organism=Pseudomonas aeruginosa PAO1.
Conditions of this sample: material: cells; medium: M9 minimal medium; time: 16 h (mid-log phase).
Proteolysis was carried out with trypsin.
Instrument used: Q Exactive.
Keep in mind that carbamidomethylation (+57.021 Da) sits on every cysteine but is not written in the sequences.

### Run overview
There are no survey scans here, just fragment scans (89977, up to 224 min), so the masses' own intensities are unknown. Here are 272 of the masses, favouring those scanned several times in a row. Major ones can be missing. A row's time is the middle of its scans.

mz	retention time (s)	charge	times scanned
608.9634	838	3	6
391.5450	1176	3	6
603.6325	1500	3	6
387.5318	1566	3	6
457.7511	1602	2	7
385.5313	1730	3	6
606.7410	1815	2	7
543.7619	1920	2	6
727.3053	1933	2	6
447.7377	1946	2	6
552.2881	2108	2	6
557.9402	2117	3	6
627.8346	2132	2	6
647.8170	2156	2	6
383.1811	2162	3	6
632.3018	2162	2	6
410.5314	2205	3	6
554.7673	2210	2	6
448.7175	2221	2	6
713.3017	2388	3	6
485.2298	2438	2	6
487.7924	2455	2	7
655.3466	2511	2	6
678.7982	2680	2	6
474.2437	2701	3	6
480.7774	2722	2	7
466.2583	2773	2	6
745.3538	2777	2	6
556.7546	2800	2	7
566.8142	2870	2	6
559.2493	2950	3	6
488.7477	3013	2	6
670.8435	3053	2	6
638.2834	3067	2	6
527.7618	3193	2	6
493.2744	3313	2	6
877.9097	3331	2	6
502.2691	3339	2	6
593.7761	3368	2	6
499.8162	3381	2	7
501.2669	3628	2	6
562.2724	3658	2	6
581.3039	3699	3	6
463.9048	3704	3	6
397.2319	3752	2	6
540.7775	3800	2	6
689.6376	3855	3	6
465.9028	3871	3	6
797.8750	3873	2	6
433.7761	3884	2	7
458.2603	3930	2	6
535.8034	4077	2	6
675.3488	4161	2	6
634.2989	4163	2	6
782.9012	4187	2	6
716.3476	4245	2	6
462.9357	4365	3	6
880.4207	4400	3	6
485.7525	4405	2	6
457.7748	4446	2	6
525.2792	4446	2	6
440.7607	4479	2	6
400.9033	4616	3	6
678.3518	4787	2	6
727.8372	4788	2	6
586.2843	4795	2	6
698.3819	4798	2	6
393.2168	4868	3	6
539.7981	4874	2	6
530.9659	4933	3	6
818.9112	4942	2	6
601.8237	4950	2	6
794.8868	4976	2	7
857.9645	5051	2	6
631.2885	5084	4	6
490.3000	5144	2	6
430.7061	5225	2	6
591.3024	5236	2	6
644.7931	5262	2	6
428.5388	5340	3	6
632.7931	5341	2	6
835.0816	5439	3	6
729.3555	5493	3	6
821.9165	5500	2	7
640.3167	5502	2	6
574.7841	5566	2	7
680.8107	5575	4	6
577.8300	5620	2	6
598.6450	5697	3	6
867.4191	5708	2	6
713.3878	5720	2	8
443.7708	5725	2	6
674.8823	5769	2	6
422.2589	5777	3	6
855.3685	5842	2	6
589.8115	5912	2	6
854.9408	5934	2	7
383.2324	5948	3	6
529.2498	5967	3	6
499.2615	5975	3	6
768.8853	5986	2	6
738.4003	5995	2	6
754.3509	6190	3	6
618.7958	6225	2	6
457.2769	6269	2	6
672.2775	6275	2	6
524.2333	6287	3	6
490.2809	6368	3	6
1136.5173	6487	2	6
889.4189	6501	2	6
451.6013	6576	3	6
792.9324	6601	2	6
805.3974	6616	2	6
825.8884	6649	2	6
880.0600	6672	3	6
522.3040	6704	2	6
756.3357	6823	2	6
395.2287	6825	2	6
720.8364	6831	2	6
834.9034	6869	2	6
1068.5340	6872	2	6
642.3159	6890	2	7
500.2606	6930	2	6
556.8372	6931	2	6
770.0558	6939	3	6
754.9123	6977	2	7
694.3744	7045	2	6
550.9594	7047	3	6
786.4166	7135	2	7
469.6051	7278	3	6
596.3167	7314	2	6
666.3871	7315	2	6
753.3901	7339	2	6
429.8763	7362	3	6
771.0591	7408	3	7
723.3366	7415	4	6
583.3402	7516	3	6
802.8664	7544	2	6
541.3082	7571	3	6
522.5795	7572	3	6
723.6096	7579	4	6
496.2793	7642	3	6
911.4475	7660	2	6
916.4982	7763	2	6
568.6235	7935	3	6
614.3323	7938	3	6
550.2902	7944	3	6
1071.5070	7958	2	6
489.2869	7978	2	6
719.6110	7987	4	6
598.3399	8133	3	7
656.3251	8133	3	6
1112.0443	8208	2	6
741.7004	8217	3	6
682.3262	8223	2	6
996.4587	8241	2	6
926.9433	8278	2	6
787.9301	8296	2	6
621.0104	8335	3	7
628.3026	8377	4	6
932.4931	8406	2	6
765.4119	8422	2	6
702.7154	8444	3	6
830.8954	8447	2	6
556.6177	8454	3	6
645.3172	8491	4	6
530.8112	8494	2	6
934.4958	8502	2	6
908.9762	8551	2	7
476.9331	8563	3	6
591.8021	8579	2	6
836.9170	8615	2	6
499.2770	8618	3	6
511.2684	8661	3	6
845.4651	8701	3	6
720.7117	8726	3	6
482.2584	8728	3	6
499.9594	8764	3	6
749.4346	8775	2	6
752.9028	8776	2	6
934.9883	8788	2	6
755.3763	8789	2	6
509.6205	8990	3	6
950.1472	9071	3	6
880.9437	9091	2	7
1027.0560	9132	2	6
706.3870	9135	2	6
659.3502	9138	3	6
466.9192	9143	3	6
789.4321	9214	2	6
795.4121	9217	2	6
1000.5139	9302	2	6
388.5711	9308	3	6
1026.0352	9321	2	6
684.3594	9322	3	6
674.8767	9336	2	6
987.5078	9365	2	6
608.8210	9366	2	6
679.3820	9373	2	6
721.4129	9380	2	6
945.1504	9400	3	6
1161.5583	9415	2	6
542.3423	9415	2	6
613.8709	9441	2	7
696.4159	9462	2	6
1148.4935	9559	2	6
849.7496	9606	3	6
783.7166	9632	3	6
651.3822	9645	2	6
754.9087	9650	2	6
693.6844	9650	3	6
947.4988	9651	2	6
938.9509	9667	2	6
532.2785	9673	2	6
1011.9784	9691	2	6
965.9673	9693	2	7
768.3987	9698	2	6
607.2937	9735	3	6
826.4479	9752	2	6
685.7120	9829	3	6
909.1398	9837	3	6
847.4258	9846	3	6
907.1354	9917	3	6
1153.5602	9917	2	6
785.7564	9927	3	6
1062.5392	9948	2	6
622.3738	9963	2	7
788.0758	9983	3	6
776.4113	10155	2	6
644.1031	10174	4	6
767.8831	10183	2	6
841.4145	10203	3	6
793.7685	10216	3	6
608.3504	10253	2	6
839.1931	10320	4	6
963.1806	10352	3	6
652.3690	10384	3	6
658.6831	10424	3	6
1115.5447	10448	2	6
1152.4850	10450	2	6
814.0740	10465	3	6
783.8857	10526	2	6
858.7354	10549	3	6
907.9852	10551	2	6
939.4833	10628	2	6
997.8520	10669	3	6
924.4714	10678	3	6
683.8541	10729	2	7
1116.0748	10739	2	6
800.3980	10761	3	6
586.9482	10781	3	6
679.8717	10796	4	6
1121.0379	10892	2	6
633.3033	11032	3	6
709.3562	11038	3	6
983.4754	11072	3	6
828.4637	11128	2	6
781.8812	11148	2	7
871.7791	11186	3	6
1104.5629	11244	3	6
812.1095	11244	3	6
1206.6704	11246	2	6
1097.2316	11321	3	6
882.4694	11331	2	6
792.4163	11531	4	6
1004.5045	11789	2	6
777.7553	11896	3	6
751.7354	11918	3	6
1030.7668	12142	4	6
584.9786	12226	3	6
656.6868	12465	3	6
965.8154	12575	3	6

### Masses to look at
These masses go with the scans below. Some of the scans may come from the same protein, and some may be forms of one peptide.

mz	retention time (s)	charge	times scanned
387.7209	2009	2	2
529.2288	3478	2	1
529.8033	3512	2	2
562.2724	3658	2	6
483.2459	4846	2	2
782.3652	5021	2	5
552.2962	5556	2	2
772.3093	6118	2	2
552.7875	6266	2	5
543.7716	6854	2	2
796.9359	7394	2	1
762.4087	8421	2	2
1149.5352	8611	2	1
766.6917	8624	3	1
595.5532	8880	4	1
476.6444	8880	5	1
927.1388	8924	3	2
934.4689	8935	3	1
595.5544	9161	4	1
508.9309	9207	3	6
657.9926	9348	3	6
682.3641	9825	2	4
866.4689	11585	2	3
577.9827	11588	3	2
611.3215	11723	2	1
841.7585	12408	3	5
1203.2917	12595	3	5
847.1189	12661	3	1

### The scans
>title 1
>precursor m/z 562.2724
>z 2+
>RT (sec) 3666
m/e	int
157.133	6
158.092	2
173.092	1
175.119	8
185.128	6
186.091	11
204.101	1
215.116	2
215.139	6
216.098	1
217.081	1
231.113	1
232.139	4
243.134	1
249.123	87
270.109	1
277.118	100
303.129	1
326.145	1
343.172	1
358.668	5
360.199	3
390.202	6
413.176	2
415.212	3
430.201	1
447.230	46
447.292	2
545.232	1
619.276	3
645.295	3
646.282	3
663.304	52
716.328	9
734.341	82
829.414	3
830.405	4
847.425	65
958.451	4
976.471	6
Proposed peptides:
1. FEIATDSQGR [very high, 99%]
From: Glutamate synthase small chain (gltD, G3XD09)
Fragment matches: 175.119 -> y1, 232.139 -> y2, 360.199 -> y3, 447.230 -> y4, 663.304 -> y6, 734.341 -> y7, 847.425 -> y8, 976.471 -> y9, 277.118 -> b2, 390.202 -> b3, 158.092 -> y1-NH3, 215.116 -> y2-NH3, 343.172 -> y3-NH3, 430.201 -> y4-NH3, 545.232 -> y5-NH3, 645.295 -> y6-H2O, 646.282 -> y6-NH3, 716.328 -> y7-H2O, 358.668 -> y7-H2O²⁺, 829.414 -> y8-H2O, 830.405 -> y8-NH3, 415.212 -> y8-H2O²⁺, 958.451 -> y9-H2O, 249.123 -> a2, 157.133 -> int IA-CO, 173.092 -> int AT, 185.128 -> int IA, 215.139 -> int EI-CO, 216.098 -> int SQ, 217.081 -> int TD, 243.134 -> int EI

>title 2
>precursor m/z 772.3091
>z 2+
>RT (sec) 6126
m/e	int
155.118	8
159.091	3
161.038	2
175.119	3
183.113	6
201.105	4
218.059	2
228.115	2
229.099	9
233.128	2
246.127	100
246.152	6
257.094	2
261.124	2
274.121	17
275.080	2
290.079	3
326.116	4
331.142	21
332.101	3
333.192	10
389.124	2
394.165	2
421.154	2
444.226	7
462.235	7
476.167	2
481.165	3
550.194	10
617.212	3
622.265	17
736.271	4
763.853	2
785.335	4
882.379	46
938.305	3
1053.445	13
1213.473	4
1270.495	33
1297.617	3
Proposed peptides:
1. CLGCGNPYCEWK [very high, 99%]
From: Glutamate synthase small chain (gltD, G3XD09)
Fragment matches: 333.192 -> y2, 462.235 -> y3, 622.265 -> y4, 785.335 -> y5, 882.379 -> y6, 1053.445 -> y8, 1213.473 -> y9, 1270.495 -> y10, 274.121 -> b2, 331.142 -> b3, 444.226 -> y3-H2O, 246.127 -> a2, 218.059 -> int GC, 233.128 -> int PY-CO, 261.124 -> int PY, 275.080 -> int GCG, 290.079 -> int CE, 332.101 -> int CGN, 389.124 -> int GCGN, 421.154 -> int PYC, 550.194 -> int PYCE, 736.271 -> int PYCEW, 159.091 -> immonium W

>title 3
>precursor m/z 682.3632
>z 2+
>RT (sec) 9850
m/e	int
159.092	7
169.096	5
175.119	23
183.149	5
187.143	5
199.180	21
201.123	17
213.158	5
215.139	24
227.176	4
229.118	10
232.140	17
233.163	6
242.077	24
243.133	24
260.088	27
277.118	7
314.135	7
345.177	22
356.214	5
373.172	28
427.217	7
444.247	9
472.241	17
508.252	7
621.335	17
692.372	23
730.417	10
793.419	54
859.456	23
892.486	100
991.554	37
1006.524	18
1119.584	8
Proposed peptides:
1. GSDLVVTAIFEGR [very high, 99%]
From: Glutamate synthase small chain (gltD, G3XD09)
Fragment matches: 175.119 -> y1, 232.140 -> y2, 508.252 -> y4, 621.335 -> y5, 692.372 -> y6, 793.419 -> y7, 892.486 -> y8, 991.554 -> y9, 260.088 -> b3, 373.172 -> b4, 472.241 -> b5, 242.077 -> b3-H2O, 345.177 -> a4, 444.247 -> a5, 201.123 -> int VT, 213.158 -> int LV, 229.118 -> int DL, 277.118 -> int FE

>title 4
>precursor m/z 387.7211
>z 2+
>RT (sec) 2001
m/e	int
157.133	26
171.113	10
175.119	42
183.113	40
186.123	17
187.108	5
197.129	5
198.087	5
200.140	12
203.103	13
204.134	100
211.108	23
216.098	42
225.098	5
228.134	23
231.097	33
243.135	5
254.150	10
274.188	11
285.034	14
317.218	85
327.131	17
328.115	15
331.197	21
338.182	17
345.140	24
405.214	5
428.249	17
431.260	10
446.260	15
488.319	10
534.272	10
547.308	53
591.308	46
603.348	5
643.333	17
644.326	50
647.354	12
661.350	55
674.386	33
Proposed peptides:
1. LNTEIGK [very high, 99%]
From: Glutamate synthase small chain (gltD, G3XD09)
Fragment matches: 204.134 -> y2, 317.218 -> y3, 446.260 -> y4, 547.308 -> y5, 661.350 -> y6, 228.134 -> b2, 186.123 -> y2-H2O, 187.108 -> y2-NH3, 428.249 -> y4-H2O, 643.333 -> y6-H2O, 644.326 -> y6-NH3, 211.108 -> b2-NH3, 200.140 -> a2, 171.113 -> int IG, 198.087 -> int NT-H2O, 203.103 -> int TE-CO, 216.098 -> int NT, 231.097 -> int TE, 243.135 -> int EI, 327.131 -> int NTE-H2O, 345.140 -> int NTE

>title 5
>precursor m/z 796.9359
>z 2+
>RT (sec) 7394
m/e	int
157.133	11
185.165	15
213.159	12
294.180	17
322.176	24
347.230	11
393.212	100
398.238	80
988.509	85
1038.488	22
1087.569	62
Proposed peptides:
1. [Gln->pyro-Glu]-QPIAIVGEDRVEGVK [high, 90%]
From: Glutamate synthase small chain (gltD, G3XD09)
Fragment matches: 988.509 -> y9, 1087.569 -> y10, 322.176 -> b3, 393.212 -> b4, 294.180 -> a3, 185.165 -> int IV-CO, 213.159 -> int IV

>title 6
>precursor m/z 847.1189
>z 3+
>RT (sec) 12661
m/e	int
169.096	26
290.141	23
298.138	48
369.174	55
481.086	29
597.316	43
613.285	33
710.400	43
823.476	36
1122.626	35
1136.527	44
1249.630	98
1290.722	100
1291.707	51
Proposed peptides:
1. SPEPIPGSEEIIPAEAVLIAFGFR [high, 90%]
From: Glutamate synthase small chain (gltD, G3XD09)
Fragment matches: 597.316 -> y5, 710.400 -> y6, 823.476 -> y7, 1122.626 -> y10, 1290.722 -> y12, 1136.527 -> b11, 1249.630 -> b12, 169.096 -> int PA, 298.138 -> int PAE, 369.174 -> int PAEA, 613.285 -> int PGSEEI

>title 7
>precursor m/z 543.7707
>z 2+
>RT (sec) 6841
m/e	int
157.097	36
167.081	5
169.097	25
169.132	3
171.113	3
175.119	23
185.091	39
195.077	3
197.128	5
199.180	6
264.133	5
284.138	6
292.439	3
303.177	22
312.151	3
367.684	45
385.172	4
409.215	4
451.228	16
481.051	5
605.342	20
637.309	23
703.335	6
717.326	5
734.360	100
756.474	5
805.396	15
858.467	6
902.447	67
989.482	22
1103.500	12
Proposed peptides:
1. PSPAPWFER [very high, 99%]
From: Glutamate synthase small chain (gltD, G3XD09)
Fragment matches: 175.119 -> y1, 451.228 -> y3, 637.309 -> y4, 734.360 -> y5, 367.684 -> y5²⁺, 805.396 -> y6, 902.447 -> y7, 989.482 -> y8, 185.091 -> b2, 167.081 -> b2-H2O, 264.133 -> b3-H2O, 157.097 -> a2, 169.097 -> int PA, 284.138 -> int PW

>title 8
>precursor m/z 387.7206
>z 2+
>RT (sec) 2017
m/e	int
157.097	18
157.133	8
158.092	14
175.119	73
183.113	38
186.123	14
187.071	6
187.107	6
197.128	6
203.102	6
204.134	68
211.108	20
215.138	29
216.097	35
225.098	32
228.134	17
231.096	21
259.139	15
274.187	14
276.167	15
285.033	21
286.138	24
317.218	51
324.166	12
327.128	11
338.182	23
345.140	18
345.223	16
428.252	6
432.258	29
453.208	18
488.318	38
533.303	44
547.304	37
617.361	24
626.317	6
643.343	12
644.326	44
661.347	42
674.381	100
The same precursor as scan 4 and at about the same time. Shared peaks include scan 4's b2, y2, y3, y5 and y6.
Proposed peptides:
1. LNTEIGK [very high, 98%]
From: Glutamate synthase small chain (gltD, G3XD09)
Fragment matches: 204.134 -> y2, 317.218 -> y3, 547.304 -> y5, 661.347 -> y6, 228.134 -> b2, 186.123 -> y2-H2O, 187.107 -> y2-NH3, 428.252 -> y4-H2O, 643.343 -> y6-H2O, 644.326 -> y6-NH3, 211.108 -> b2-NH3, 327.128 -> int NTE-H2O, 345.140 -> int NTE

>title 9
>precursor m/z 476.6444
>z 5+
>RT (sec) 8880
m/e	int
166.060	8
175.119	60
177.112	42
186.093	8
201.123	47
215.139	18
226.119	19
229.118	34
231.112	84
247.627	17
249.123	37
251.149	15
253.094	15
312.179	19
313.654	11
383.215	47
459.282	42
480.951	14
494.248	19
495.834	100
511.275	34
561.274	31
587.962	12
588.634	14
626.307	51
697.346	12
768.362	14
Proposed peptides:
1. EFVEIHDLFKPQQAADQAHR [high, 90%]
From: Glutamate synthase small chain (gltD, G3XD09)
Fragment matches: 175.119 -> y1, 312.179 -> y2, 383.215 -> y3, 511.275 -> y4, 626.307 -> y5, 313.654 -> y5²⁺, 697.346 -> y6, 768.362 -> y7, 561.274 -> y10²⁺, 587.962 -> y15³⁺, 494.248 -> y4-NH3, 247.627 -> y4-NH3²⁺, 249.123 -> a2, 201.123 -> int VE-CO, 226.119 -> int PQ, 229.118 -> int VE, 251.149 -> int IH, 253.094 -> int HD

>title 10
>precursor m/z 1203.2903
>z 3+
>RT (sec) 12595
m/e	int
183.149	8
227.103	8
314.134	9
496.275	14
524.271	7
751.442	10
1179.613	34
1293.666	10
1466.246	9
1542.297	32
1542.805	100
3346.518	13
Proposed peptides:
1. SPEPIPGSEEIIPAEAVLIAFGFRPSPAPWFER with an M+1 precursor [low, 60%]
2. anything else [low, 40%]
From: Glutamate synthase small chain (gltD, G3XD09), if the peptide is right
Fragment matches: 1179.613 -> y21²⁺, 1542.297 -> y28²⁺, 314.134 -> b3, 524.271 -> b5, 496.275 -> a5, 1542.805 -> y28²⁺ iso1

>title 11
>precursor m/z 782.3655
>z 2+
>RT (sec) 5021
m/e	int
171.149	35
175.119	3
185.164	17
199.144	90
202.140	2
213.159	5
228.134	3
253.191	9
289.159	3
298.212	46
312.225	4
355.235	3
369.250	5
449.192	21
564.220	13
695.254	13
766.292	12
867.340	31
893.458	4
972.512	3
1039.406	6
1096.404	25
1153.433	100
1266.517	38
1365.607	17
Proposed peptides:
1. VVVLGGGDTAMDCNR [very high, 99%]
From: Glutamate synthase small chain (gltD, G3XD09)
Fragment matches: 175.119 -> y1, 289.159 -> y2, 449.192 -> y3, 564.220 -> y4, 695.254 -> y5, 766.292 -> y6, 867.340 -> y7, 1039.406 -> y9, 1096.404 -> y10, 1153.433 -> y11, 1266.517 -> y12, 1365.607 -> y13, 199.144 -> b2, 298.212 -> b3, 171.149 -> a2, 185.164 -> int VL-CO, 213.159 -> int VL, 228.134 -> int LGG, 312.225 -> int VVL, 369.250 -> int VVLG

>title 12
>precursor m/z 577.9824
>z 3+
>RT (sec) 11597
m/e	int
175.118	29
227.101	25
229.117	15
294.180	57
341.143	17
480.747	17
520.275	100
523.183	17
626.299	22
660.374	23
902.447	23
Proposed peptides:
1. NPEIGGLLTFGIPEFK [low, 60%]
2. anything else [low, 40%]
From: Glutamate synthase small chain (gltD, G3XD09), if the peptide is right
Fragment matches: 294.180 -> y2, 520.275 -> y4, 341.143 -> b3, 227.101 -> int PE

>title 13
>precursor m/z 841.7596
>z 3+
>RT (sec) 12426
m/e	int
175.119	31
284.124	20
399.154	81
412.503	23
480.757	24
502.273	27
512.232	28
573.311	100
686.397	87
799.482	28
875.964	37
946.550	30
Proposed peptides:
1. GGFPGEDLPGVHDALDFLIANVNR [high, 90%]
From: Glutamate synthase small chain (gltD, G3XD09)
Fragment matches: 175.119 -> y1, 502.273 -> y4, 573.311 -> y5, 686.397 -> y6, 799.482 -> y7, 946.550 -> y8, 875.964 -> y16²⁺, 284.124 -> int PGE, 399.154 -> int PGED

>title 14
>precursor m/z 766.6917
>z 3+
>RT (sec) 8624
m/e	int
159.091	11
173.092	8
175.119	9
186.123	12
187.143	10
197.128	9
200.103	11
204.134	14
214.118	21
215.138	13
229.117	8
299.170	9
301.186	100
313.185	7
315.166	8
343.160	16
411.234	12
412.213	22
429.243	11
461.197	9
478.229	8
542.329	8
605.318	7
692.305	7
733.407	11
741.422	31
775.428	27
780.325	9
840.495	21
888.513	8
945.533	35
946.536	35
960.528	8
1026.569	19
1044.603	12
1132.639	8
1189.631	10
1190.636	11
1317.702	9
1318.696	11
Proposed peptides:
1. LCEGACTLNDGFGAVTIGSVEK [low, 60%]
2. anything else [low, 40%]
From: Glutamate synthase small chain (gltD, G3XD09), if the peptide is right
Fragment matches: 733.407 -> y7, 960.528 -> y10
Apparently also in the isolation window: GGVEYWVAQIQPGK, 2+, precursor 766.40. Ions: 204.134 -> y2, 214.118 -> b3, 301.186 -> y3, 343.160 -> b4, 429.243 -> y4, 542.329 -> y5, 692.305 -> b6, 741.422 -> y7, 840.495 -> y8, 1026.569 -> y9, 1189.631 -> y10

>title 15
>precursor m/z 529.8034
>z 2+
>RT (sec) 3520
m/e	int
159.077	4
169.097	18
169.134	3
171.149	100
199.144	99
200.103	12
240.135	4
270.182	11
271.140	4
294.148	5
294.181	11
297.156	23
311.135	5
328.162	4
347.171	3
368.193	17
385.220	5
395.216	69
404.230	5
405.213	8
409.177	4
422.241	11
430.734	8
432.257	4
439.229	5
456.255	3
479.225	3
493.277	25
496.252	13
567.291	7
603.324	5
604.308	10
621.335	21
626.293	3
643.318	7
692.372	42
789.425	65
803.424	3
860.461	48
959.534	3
Proposed peptides:
1. VVAPAQAQFK [very high, 99%]
From: Glutamate synthase small chain (gltD, G3XD09)
Fragment matches: 294.181 -> y2, 422.241 -> y3, 493.277 -> y4, 621.335 -> y5, 692.372 -> y6, 789.425 -> y7, 395.216 -> y7²⁺, 860.461 -> y8, 430.734 -> y8²⁺, 959.534 -> y9, 199.144 -> b2, 270.182 -> b3, 404.230 -> y3-H2O, 405.213 -> y3-NH3, 604.308 -> y5-NH3, 171.149 -> a2, 169.097 -> int AP, 200.103 -> int AQ, 240.135 -> int APA, 271.140 -> int AQA, 297.156 -> int PAQ, 328.162 -> int QAQ, 347.171 -> int AQF, 368.193 -> int APAQ, 496.252 -> int PAQAQ, 643.318 -> int PAQAQF

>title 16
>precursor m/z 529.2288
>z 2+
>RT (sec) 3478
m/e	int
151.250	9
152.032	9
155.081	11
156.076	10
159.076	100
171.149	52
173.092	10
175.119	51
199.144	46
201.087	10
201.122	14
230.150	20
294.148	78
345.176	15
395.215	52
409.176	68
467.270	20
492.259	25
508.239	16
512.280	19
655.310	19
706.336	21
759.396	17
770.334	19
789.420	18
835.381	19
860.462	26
Proposed peptides:
1. SAEDFVDM[Oxidation]K [very high, 99%]
From: Glutamate synthase small chain (gltD, G3XD09)
Fragment matches: 294.148 -> y2, 409.176 -> y3, 508.239 -> y4, 655.310 -> y5, 770.334 -> y6, 159.076 -> b2, 230.150 -> y2-CH4SO, 345.176 -> y3-CH4SO, 706.336 -> y6-CH4SO, 835.381 -> y7-CH4SO

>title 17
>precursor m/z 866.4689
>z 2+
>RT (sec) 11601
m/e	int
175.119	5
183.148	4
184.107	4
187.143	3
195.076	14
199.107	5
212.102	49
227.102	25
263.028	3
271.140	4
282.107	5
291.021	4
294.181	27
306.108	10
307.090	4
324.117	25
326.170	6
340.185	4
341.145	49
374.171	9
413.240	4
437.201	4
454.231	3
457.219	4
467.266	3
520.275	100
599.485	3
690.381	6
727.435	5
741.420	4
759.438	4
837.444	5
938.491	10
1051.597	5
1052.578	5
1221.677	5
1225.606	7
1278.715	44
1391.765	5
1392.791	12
Proposed peptides:
1. NPEIGGLLTFGIPEFK [very high, 99%]
From: Glutamate synthase small chain (gltD, G3XD09)
Fragment matches: 294.181 -> y2, 520.275 -> y4, 690.381 -> y6, 837.444 -> y7, 938.491 -> y8, 1051.597 -> y9, 1221.677 -> y11, 1278.715 -> y12, 212.102 -> b2, 341.145 -> b3, 454.231 -> b4, 195.076 -> b2-NH3, 324.117 -> b3-NH3, 437.201 -> b4-NH3, 184.107 -> a2, 199.107 -> int PE-CO, 227.102 -> int PE, 340.185 -> int PEI, 374.171 -> int PEF

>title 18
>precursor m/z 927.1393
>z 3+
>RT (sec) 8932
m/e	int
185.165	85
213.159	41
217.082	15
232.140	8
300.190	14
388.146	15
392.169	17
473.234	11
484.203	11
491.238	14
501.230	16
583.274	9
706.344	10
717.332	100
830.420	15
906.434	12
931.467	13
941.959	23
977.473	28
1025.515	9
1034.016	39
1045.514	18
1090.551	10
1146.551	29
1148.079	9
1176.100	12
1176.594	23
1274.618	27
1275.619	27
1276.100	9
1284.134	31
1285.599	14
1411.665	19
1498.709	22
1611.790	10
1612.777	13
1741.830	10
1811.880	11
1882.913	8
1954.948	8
Proposed peptides:
1. LVSEGNILAAAELSHQTNTLPEVCGR [very high, 99%]
From: Glutamate synthase small chain (gltD, G3XD09)
Fragment matches: 232.140 -> y2, 392.169 -> y3, 491.238 -> y4, 717.332 -> y6, 830.420 -> y7, 931.467 -> y8, 1045.514 -> y9, 1146.551 -> y10, 1274.618 -> y11, 1411.665 -> y12, 706.344 -> y12²⁺, 1498.709 -> y13, 1611.790 -> y14, 1811.880 -> y16, 906.434 -> y16²⁺, 1882.913 -> y17, 941.959 -> y17²⁺, 977.473 -> y18²⁺, 1034.016 -> y19²⁺, 1090.551 -> y20²⁺, 1176.100 -> y22²⁺, 1284.134 -> y24²⁺, 213.159 -> b2, 300.190 -> b3, 1025.515 -> y19-NH3²⁺, 1275.619 -> y24-NH3²⁺, 583.274 -> b6-NH3, 185.165 -> a2, 217.082 -> int SE, 388.146 -> int SEGN, 1176.594 -> y22²⁺ iso1

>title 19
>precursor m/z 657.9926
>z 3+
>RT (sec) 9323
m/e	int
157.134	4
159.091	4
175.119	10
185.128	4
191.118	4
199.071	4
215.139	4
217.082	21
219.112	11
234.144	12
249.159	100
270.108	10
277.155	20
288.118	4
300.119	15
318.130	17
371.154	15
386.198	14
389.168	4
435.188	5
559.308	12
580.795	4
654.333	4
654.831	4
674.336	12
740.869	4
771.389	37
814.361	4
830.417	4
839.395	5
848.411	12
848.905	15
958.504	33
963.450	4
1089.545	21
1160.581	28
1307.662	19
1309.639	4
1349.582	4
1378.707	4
Proposed peptides:
1. YITDTAFAMGWRPDLSK [very high, 99%]
From: Glutamate synthase small chain (gltD, G3XD09)
Fragment matches: 234.144 -> y2, 559.308 -> y5, 958.504 -> y8, 1089.545 -> y9, 1160.581 -> y10, 580.795 -> y10²⁺, 1307.662 -> y11, 654.333 -> y11²⁺, 1378.707 -> y12, 848.411 -> y15²⁺, 277.155 -> b2, 839.395 -> y15-H2O²⁺, 249.159 -> a2, 191.118 -> int AF-CO, 199.071 -> int TD-H2O, 215.139 -> int IT, 217.082 -> int TD, 219.112 -> int AF, 270.108 -> int DTA-H2O, 288.118 -> int DTA, 300.119 -> int TDT-H2O, 318.130 -> int TDT, 389.168 -> int TDTA, 435.188 -> int DTAF, 159.091 -> immonium W, 654.831 -> y11²⁺ iso1, 848.905 -> y15²⁺ iso1

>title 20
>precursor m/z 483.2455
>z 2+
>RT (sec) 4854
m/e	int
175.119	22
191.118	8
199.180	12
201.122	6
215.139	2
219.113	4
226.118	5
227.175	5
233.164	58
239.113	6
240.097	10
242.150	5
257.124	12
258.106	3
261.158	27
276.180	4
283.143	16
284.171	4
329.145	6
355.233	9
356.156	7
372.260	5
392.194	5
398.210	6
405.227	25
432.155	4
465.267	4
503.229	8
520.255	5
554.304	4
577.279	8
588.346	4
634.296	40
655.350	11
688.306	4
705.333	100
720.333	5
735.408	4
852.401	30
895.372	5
Proposed peptides:
1. IFAGGDMVR [very high, 99%]
From: Glutamate synthase small chain (gltD, G3XD09)
Fragment matches: 175.119 -> y1, 405.227 -> y3, 520.255 -> y4, 577.279 -> y5, 634.296 -> y6, 705.333 -> y7, 852.401 -> y8, 261.158 -> b2, 503.229 -> y4-NH3, 688.306 -> y7-NH3, 233.164 -> a2, 191.118 -> int FA-CO, 219.113 -> int FA

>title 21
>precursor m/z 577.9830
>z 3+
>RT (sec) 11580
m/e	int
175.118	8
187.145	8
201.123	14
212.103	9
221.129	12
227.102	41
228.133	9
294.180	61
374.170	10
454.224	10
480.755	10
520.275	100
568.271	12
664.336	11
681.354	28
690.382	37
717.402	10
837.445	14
The same neutral mass as scan 17, in a different charge state and at about the same time. The peaks in common include scan 17's b2, b4, y2, y4, y6 and y7.
Proposed peptides:
1. NPEIGGLLTFGIPEFK [very high, 99%]
From: Glutamate synthase small chain (gltD, G3XD09)
Fragment matches: 294.180 -> y2, 520.275 -> y4, 690.382 -> y6, 837.445 -> y7, 212.103 -> b2, 454.224 -> b4, 568.271 -> b6, 681.354 -> b7, 227.102 -> int PE, 228.133 -> int IGG, 374.170 -> int PEF

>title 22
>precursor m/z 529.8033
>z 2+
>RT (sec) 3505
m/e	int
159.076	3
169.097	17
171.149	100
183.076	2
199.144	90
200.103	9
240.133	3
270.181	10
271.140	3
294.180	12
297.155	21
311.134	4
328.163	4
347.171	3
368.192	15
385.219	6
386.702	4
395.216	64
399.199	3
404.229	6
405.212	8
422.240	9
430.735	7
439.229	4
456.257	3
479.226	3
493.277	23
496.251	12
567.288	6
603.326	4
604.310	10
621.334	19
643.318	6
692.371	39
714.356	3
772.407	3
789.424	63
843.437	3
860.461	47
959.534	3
Same precursor as scan 15 and at about the same time. Shared peaks include that scan's y4, y5, y6, y7, y7²⁺, y8, y8²⁺ and y9.
Proposed peptides:
1. VVAPAQAQFK [very high, 99%]
From: Glutamate synthase small chain (gltD, G3XD09)
Fragment matches: 294.180 -> y2, 422.240 -> y3, 493.277 -> y4, 621.334 -> y5, 692.371 -> y6, 789.424 -> y7, 395.216 -> y7²⁺, 860.461 -> y8, 430.735 -> y8²⁺, 959.534 -> y9, 199.144 -> b2, 270.181 -> b3, 404.229 -> y3-H2O, 405.212 -> y3-NH3, 604.310 -> y5-NH3, 386.702 -> y7-NH3²⁺, 843.437 -> y8-NH3, 171.149 -> a2, 169.097 -> int AP, 200.103 -> int AQ, 240.133 -> int APA, 271.140 -> int AQA, 297.155 -> int PAQ, 328.163 -> int QAQ, 347.171 -> int AQF, 368.192 -> int APAQ, 399.199 -> int AQAQ, 496.251 -> int PAQAQ, 643.318 -> int PAQAQF

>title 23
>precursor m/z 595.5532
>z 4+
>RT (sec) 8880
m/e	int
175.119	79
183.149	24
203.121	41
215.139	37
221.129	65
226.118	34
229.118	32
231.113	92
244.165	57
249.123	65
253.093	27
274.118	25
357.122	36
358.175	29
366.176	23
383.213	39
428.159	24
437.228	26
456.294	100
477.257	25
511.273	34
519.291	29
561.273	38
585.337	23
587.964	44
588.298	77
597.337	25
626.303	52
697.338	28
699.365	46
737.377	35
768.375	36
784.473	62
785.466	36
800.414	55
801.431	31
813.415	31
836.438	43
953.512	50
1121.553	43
The same neutral mass as scan 9, in a different charge state and at about the same time. Shared peaks include scan 9's y1, y3, y4, y5, y6, y7, y10²⁺ and y15³⁺.
Proposed peptides:
1. EFVEIHDLFKPQQAADQAHR [high, 90%]
From: Glutamate synthase small chain (gltD, G3XD09)
Fragment matches: 175.119 -> y1, 383.213 -> y3, 511.273 -> y4, 626.303 -> y5, 697.338 -> y6, 768.375 -> y7, 1121.553 -> y10, 561.273 -> y10²⁺, 587.964 -> y15³⁺, 358.175 -> b3-H2O, 249.123 -> a2, 366.176 -> int IHD, 588.298 -> y15³⁺ iso1
Apparently also in the isolation window: IWHVSNVFTNEPALR, 3+, precursor 594.98. Ions: 437.228 -> b3, 456.294 -> y4, 585.337 -> y5, 737.377 -> b6, 836.438 -> b7

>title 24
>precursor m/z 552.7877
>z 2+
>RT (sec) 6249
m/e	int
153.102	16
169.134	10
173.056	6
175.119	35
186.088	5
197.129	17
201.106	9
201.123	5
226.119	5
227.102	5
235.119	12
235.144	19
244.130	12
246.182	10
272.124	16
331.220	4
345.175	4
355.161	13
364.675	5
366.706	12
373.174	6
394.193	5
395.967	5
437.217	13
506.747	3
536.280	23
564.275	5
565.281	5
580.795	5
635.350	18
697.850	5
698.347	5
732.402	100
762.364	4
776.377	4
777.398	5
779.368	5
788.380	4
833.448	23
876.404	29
Proposed peptides:
1. N[Deamidated]GVTPVVFDR [very high, 98%]
From: Glutamate synthase small chain (gltD, G3XD09)
Fragment matches: 175.119 -> y1, 437.217 -> y3, 536.280 -> y4, 635.350 -> y5, 732.402 -> y6, 366.706 -> y6²⁺, 833.448 -> y7, 173.056 -> b2, 272.124 -> b3, 373.174 -> b4, 355.161 -> b4-H2O, 244.130 -> a3, 345.175 -> a4, 169.134 -> int PV-CO, 197.129 -> int PV, 201.123 -> int VT

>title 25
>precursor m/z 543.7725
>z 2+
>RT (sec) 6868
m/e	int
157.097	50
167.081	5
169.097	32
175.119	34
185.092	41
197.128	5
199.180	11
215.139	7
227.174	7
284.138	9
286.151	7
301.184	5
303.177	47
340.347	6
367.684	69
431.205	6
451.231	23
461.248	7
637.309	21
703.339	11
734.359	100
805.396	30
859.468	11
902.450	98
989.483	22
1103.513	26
Same precursor as scan 7 and at about the same time. Shared peaks include that scan's y1, y3, y4, y5, y5²⁺, y6, y7 and y8.
Proposed peptides:
1. PSPAPWFER [very high, 99%]
From: Glutamate synthase small chain (gltD, G3XD09)
Fragment matches: 175.119 -> y1, 451.231 -> y3, 637.309 -> y4, 734.359 -> y5, 367.684 -> y5²⁺, 805.396 -> y6, 902.450 -> y7, 989.483 -> y8, 185.092 -> b2, 286.151 -> y2-H2O, 167.081 -> b2-H2O, 157.097 -> a2, 169.097 -> int PA, 284.138 -> int PW, 431.205 -> int PWF

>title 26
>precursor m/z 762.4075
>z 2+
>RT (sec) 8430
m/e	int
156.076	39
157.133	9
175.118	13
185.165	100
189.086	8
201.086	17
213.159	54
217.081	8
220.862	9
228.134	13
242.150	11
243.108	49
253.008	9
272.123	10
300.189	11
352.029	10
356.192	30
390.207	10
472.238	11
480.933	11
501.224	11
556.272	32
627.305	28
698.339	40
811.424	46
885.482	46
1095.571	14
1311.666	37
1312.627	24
Relative to scan 18, this peptide measures about 1255.60 Da lighter. Shared peaks include scan 18's b2 and b3. Shifted by that mass: scan 18's y13 to 243.108 (y2 here), y14 to 356.192 (y3 here), y16 to 556.272 (y5 here), y17 to 627.305 (y6 here).
Proposed peptides:
1. LVSEGNILAAAELSH [very high, 99%]
From: Glutamate synthase small chain (gltD, G3XD09)
Fragment matches: 156.076 -> y1, 243.108 -> y2, 356.192 -> y3, 556.272 -> y5, 627.305 -> y6, 698.339 -> y7, 811.424 -> y8, 1095.571 -> y11, 1311.666 -> y13, 213.159 -> b2, 300.189 -> b3, 185.165 -> a2, 189.086 -> int SE-CO, 201.086 -> int AE, 217.081 -> int SE, 228.134 -> int NI, 272.123 -> int AAE

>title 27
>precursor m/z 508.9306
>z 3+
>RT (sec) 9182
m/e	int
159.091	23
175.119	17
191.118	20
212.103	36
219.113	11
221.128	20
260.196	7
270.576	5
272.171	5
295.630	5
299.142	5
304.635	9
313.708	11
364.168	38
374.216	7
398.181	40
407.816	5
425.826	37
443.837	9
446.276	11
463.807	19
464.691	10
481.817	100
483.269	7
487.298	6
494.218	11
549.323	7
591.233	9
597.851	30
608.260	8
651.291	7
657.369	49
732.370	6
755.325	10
Proposed peptides:
1. CPVHNFIPNWLK [very high, 99%]
From: Glutamate synthase small chain (gltD, G3XD09)
Fragment matches: 260.196 -> y2, 446.276 -> y3, 657.369 -> y5, 494.218 -> b4, 608.260 -> b5, 304.635 -> b5²⁺, 755.325 -> b6, 591.233 -> b5-NH3, 295.630 -> b5-H2O²⁺, 398.181 -> int PNW, 159.091 -> immonium W

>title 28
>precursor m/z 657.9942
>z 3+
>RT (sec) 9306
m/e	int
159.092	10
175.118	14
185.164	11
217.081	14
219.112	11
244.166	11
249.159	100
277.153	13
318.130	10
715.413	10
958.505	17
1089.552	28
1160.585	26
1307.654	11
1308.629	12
The same precursor as scan 19 and at about the same time. Shared peaks include that scan's b2, y8, y9, y10 and y11.
Proposed peptides:
1. YITDTAFAMGWRPDLSK [high, 90%]
From: Glutamate synthase small chain (gltD, G3XD09)
Fragment matches: 715.413 -> y6, 958.505 -> y8, 1089.552 -> y9, 1160.585 -> y10, 1307.654 -> y11, 277.153 -> b2, 249.159 -> a2, 217.081 -> int TD, 219.112 -> int AF, 318.130 -> int TDT, 159.092 -> immonium W

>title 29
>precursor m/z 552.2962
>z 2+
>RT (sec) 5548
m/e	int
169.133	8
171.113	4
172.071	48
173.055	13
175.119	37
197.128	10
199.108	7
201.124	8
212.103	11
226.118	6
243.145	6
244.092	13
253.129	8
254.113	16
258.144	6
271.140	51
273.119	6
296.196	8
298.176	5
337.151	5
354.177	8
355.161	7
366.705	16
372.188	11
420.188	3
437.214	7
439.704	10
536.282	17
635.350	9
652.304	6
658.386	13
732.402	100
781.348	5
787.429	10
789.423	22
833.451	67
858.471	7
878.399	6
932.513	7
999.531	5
Relative to scan 24, this peptide measures about 0.98 Da lighter. Shared peaks include that scan's y1, y3, y4, y5, y6, y6²⁺ and y7. Shifted by that mass: that scan's b2 to 172.071, b3 to 271.140, b4 to 372.188.
Proposed peptides:
1. NGVTPVVFDR [very high, 99%]
From: Glutamate synthase small chain (gltD, G3XD09)
Fragment matches: 175.119 -> y1, 437.214 -> y3, 536.282 -> y4, 635.350 -> y5, 732.402 -> y6, 366.705 -> y6²⁺, 833.451 -> y7, 932.513 -> y8, 172.071 -> b2, 271.140 -> b3, 372.188 -> b4, 273.119 -> y2-NH3, 420.188 -> y3-NH3, 253.129 -> b3-H2O, 254.113 -> b3-NH3, 354.177 -> b4-H2O, 355.161 -> b4-NH3, 243.145 -> a3, 169.133 -> int PV-CO, 171.113 -> int TP-CO, 197.128 -> int PV, 199.108 -> int TP, 201.124 -> int VT, 258.144 -> int GVT, 296.196 -> int PVV, 298.176 -> int VTP
Apparently also in the isolation window: DGAAEAVEALR, 2+, precursor 551.28. Ions: 173.055 -> b2, 244.092 -> b3, 658.386 -> y6, 787.429 -> y7, 858.471 -> y8

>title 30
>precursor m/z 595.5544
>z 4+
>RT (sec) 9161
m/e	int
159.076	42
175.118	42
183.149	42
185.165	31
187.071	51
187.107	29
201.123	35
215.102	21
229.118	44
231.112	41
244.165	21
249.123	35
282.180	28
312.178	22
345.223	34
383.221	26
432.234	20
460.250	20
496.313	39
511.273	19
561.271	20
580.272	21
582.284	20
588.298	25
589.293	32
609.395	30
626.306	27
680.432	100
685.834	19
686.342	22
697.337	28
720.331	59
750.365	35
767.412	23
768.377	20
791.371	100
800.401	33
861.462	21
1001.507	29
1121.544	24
Same neutral mass as scan 9, in a different charge state, but 5 min later. The peaks in common include that scan's y1, y2, y3, y4, y5, y6, y7 and y10²⁺.
Proposed peptides:
1. EFVEIHDLFKPQQAADQAHR [high, 90%]
From: Glutamate synthase small chain (gltD, G3XD09)
Fragment matches: 175.118 -> y1, 312.178 -> y2, 383.221 -> y3, 511.273 -> y4, 626.306 -> y5, 697.337 -> y6, 768.377 -> y7, 1121.544 -> y10, 561.271 -> y10²⁺, 750.365 -> y7-H2O, 249.123 -> a2

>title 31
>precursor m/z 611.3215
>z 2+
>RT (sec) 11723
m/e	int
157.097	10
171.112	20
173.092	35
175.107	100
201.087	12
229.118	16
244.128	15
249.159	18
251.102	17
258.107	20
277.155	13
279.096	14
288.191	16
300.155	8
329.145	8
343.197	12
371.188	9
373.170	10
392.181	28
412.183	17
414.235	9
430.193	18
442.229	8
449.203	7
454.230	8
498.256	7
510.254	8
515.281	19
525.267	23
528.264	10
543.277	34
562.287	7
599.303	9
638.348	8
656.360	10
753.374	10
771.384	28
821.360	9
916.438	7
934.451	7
Proposed peptides:
1. TAAEGILDYLGV [very high, 99%]
From: Glutamate synthase small chain (gltD, G3XD09)
Fragment matches: 175.107 -> y2, 288.191 -> y3, 173.092 -> b2, 244.128 -> b3, 373.170 -> b4, 430.193 -> b5, 543.277 -> b6, 656.360 -> b7, 771.384 -> b8, 934.451 -> b9, 157.097 -> y2-H2O, 412.183 -> b5-H2O, 525.267 -> b6-H2O, 638.348 -> b7-H2O, 753.374 -> b8-H2O, 916.438 -> b9-H2O, 515.281 -> a6, 171.112 -> int GI, 201.087 -> int AE, 229.118 -> int LD, 249.159 -> int YL-CO, 251.102 -> int DY-CO, 258.107 -> int AEG, 277.155 -> int YL, 279.096 -> int DY, 300.155 -> int EGI, 329.145 -> int AAEG, 392.181 -> int LDY, 449.203 -> int DYLG

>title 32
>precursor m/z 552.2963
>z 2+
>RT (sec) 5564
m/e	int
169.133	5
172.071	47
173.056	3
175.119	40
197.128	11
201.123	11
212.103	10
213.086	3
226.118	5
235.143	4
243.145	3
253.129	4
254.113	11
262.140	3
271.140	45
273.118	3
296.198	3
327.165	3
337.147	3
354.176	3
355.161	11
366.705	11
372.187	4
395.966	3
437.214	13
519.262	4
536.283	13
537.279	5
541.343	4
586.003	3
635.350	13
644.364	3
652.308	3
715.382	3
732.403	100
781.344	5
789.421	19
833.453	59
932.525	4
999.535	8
The same precursor as scan 29 and at about the same time. Shared peaks include scan 29's y1, y3, y4, y5, y6, y6²⁺, y7 and y8.
Proposed peptides:
1. NGVTPVVFDR [very high, 99%]
From: Glutamate synthase small chain (gltD, G3XD09)
Fragment matches: 175.119 -> y1, 437.214 -> y3, 536.283 -> y4, 635.350 -> y5, 732.403 -> y6, 366.705 -> y6²⁺, 833.453 -> y7, 932.525 -> y8, 172.071 -> b2, 271.140 -> b3, 372.187 -> b4, 273.118 -> y2-NH3, 715.382 -> y6-NH3, 253.129 -> b3-H2O, 254.113 -> b3-NH3, 354.176 -> b4-H2O, 355.161 -> b4-NH3, 243.145 -> a3, 169.133 -> int PV-CO, 197.128 -> int PV, 201.123 -> int VT, 296.198 -> int PVV

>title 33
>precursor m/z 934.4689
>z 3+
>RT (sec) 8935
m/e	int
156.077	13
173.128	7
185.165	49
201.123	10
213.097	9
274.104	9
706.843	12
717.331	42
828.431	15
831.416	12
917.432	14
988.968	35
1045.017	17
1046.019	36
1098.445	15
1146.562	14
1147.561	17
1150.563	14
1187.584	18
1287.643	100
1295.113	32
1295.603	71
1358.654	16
Proposed peptides:
1. LVSEGNILAAAELSHQTNTLPEVCGR with a sodium ion in place of a proton (+21.982 Da) (unlocalised) [low, 40%]
2. anything else [low, 60%]
From: Glutamate synthase small chain (gltD, G3XD09), if the peptide is right
Fragment matches: 717.331 -> y6, 1146.562 -> y10, 917.432 -> y16²⁺, 1045.017 -> y19²⁺, 1295.113 -> y24²⁺, 828.431 -> b16²⁺, 1147.561 -> b22-NH3²⁺, 185.165 -> a2, 274.104 -> int SEG

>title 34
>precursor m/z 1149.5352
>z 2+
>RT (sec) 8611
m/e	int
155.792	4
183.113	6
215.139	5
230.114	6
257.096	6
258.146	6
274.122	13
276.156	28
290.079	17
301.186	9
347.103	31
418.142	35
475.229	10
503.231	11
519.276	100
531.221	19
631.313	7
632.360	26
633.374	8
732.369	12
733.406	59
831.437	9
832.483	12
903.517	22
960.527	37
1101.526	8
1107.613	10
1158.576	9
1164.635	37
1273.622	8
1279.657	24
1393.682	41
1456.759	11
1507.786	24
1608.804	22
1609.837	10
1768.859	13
Proposed peptides:
1. LCEGACTLNDGFGAVTIGSVEK [very high, 99%]
From: Glutamate synthase small chain (gltD, G3XD09)
Fragment matches: 276.156 -> y2, 519.276 -> y5, 632.360 -> y6, 733.406 -> y7, 832.483 -> y8, 903.517 -> y9, 960.527 -> y10, 1107.613 -> y11, 1164.635 -> y12, 1279.657 -> y13, 1393.682 -> y14, 274.122 -> b2, 531.221 -> b5, 258.146 -> y2-H2O, 631.313 -> y13-H2O²⁺, 503.231 -> a5, 215.139 -> int TL, 290.079 -> int CE, 347.103 -> int CEG, 418.142 -> int CEGA

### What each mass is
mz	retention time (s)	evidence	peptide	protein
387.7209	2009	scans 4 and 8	LNTEIGK	gltD
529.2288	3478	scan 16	SAEDFVDM[Oxidation]K	gltD
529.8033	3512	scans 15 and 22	VVAPAQAQFK	gltD
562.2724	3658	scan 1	FEIATDSQGR	gltD
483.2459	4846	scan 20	IFAGGDMVR	gltD
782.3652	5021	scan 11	VVVLGGGDTAMDCNR	gltD
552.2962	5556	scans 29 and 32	NGVTPVVFDR	gltD
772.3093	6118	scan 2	CLGCGNPYCEWK	gltD
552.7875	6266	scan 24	N[Deamidated]GVTPVVFDR	gltD
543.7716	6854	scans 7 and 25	PSPAPWFER	gltD
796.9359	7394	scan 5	[Gln->pyro-Glu]-QPIAIVGEDRVEGVK	gltD
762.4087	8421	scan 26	LVSEGNILAAAELSH	gltD
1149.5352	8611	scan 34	LCEGACTLNDGFGAVTIGSVEK	gltD
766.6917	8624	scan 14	LCEGACTLNDGFGAVTIGSVEK (uncertain)	gltD, if the peptide is right
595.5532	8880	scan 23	EFVEIHDLFKPQQAADQAHR	gltD
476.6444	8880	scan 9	EFVEIHDLFKPQQAADQAHR	gltD
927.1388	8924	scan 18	LVSEGNILAAAELSHQTNTLPEVCGR	gltD
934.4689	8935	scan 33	LVSEGNILAAAELSHQTNTLPEVCGR, carrying a sodium ion in place of a proton (+21.982 Da) at an undetermined site (only a guess)	gltD, if the peptide is right
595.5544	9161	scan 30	EFVEIHDLFKPQQAADQAHR	gltD
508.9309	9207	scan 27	CPVHNFIPNWLK	gltD
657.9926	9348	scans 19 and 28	YITDTAFAMGWRPDLSK	gltD
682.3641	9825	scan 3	GSDLVVTAIFEGR	gltD
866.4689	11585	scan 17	NPEIGGLLTFGIPEFK	gltD
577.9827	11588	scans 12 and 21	NPEIGGLLTFGIPEFK	gltD
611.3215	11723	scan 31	TAAEGILDYLGV	gltD
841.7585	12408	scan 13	GGFPGEDLPGVHDALDFLIANVNR	gltD
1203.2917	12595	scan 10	SPEPIPGSEEIIPAEAVLIAFGFRPSPAPWFER with an M+1 precursor (uncertain)	gltD, if the peptide is right
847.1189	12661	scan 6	SPEPIPGSEEIIPAEAVLIAFGFR	gltD

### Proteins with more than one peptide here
- Scans 1, 2, 3, 4, 5, 6, 7, 8, 9, 11, 13, 15, 16, 17, 18, 19, 20, 21, 22, 23, 24, 25, 26, 27, 28, 29, 30, 31, 32 and 34: 21 peptides of Glutamate synthase small chain (gltD, G3XD09). These scans cover residues 35-104, 111-149, 176-201, 223-229, 255-278, 285-293, 297-311, 354-368, 384-436 and 444-477 of its 477 residues. Scans 10, 12, 14 and 33 may belong here too.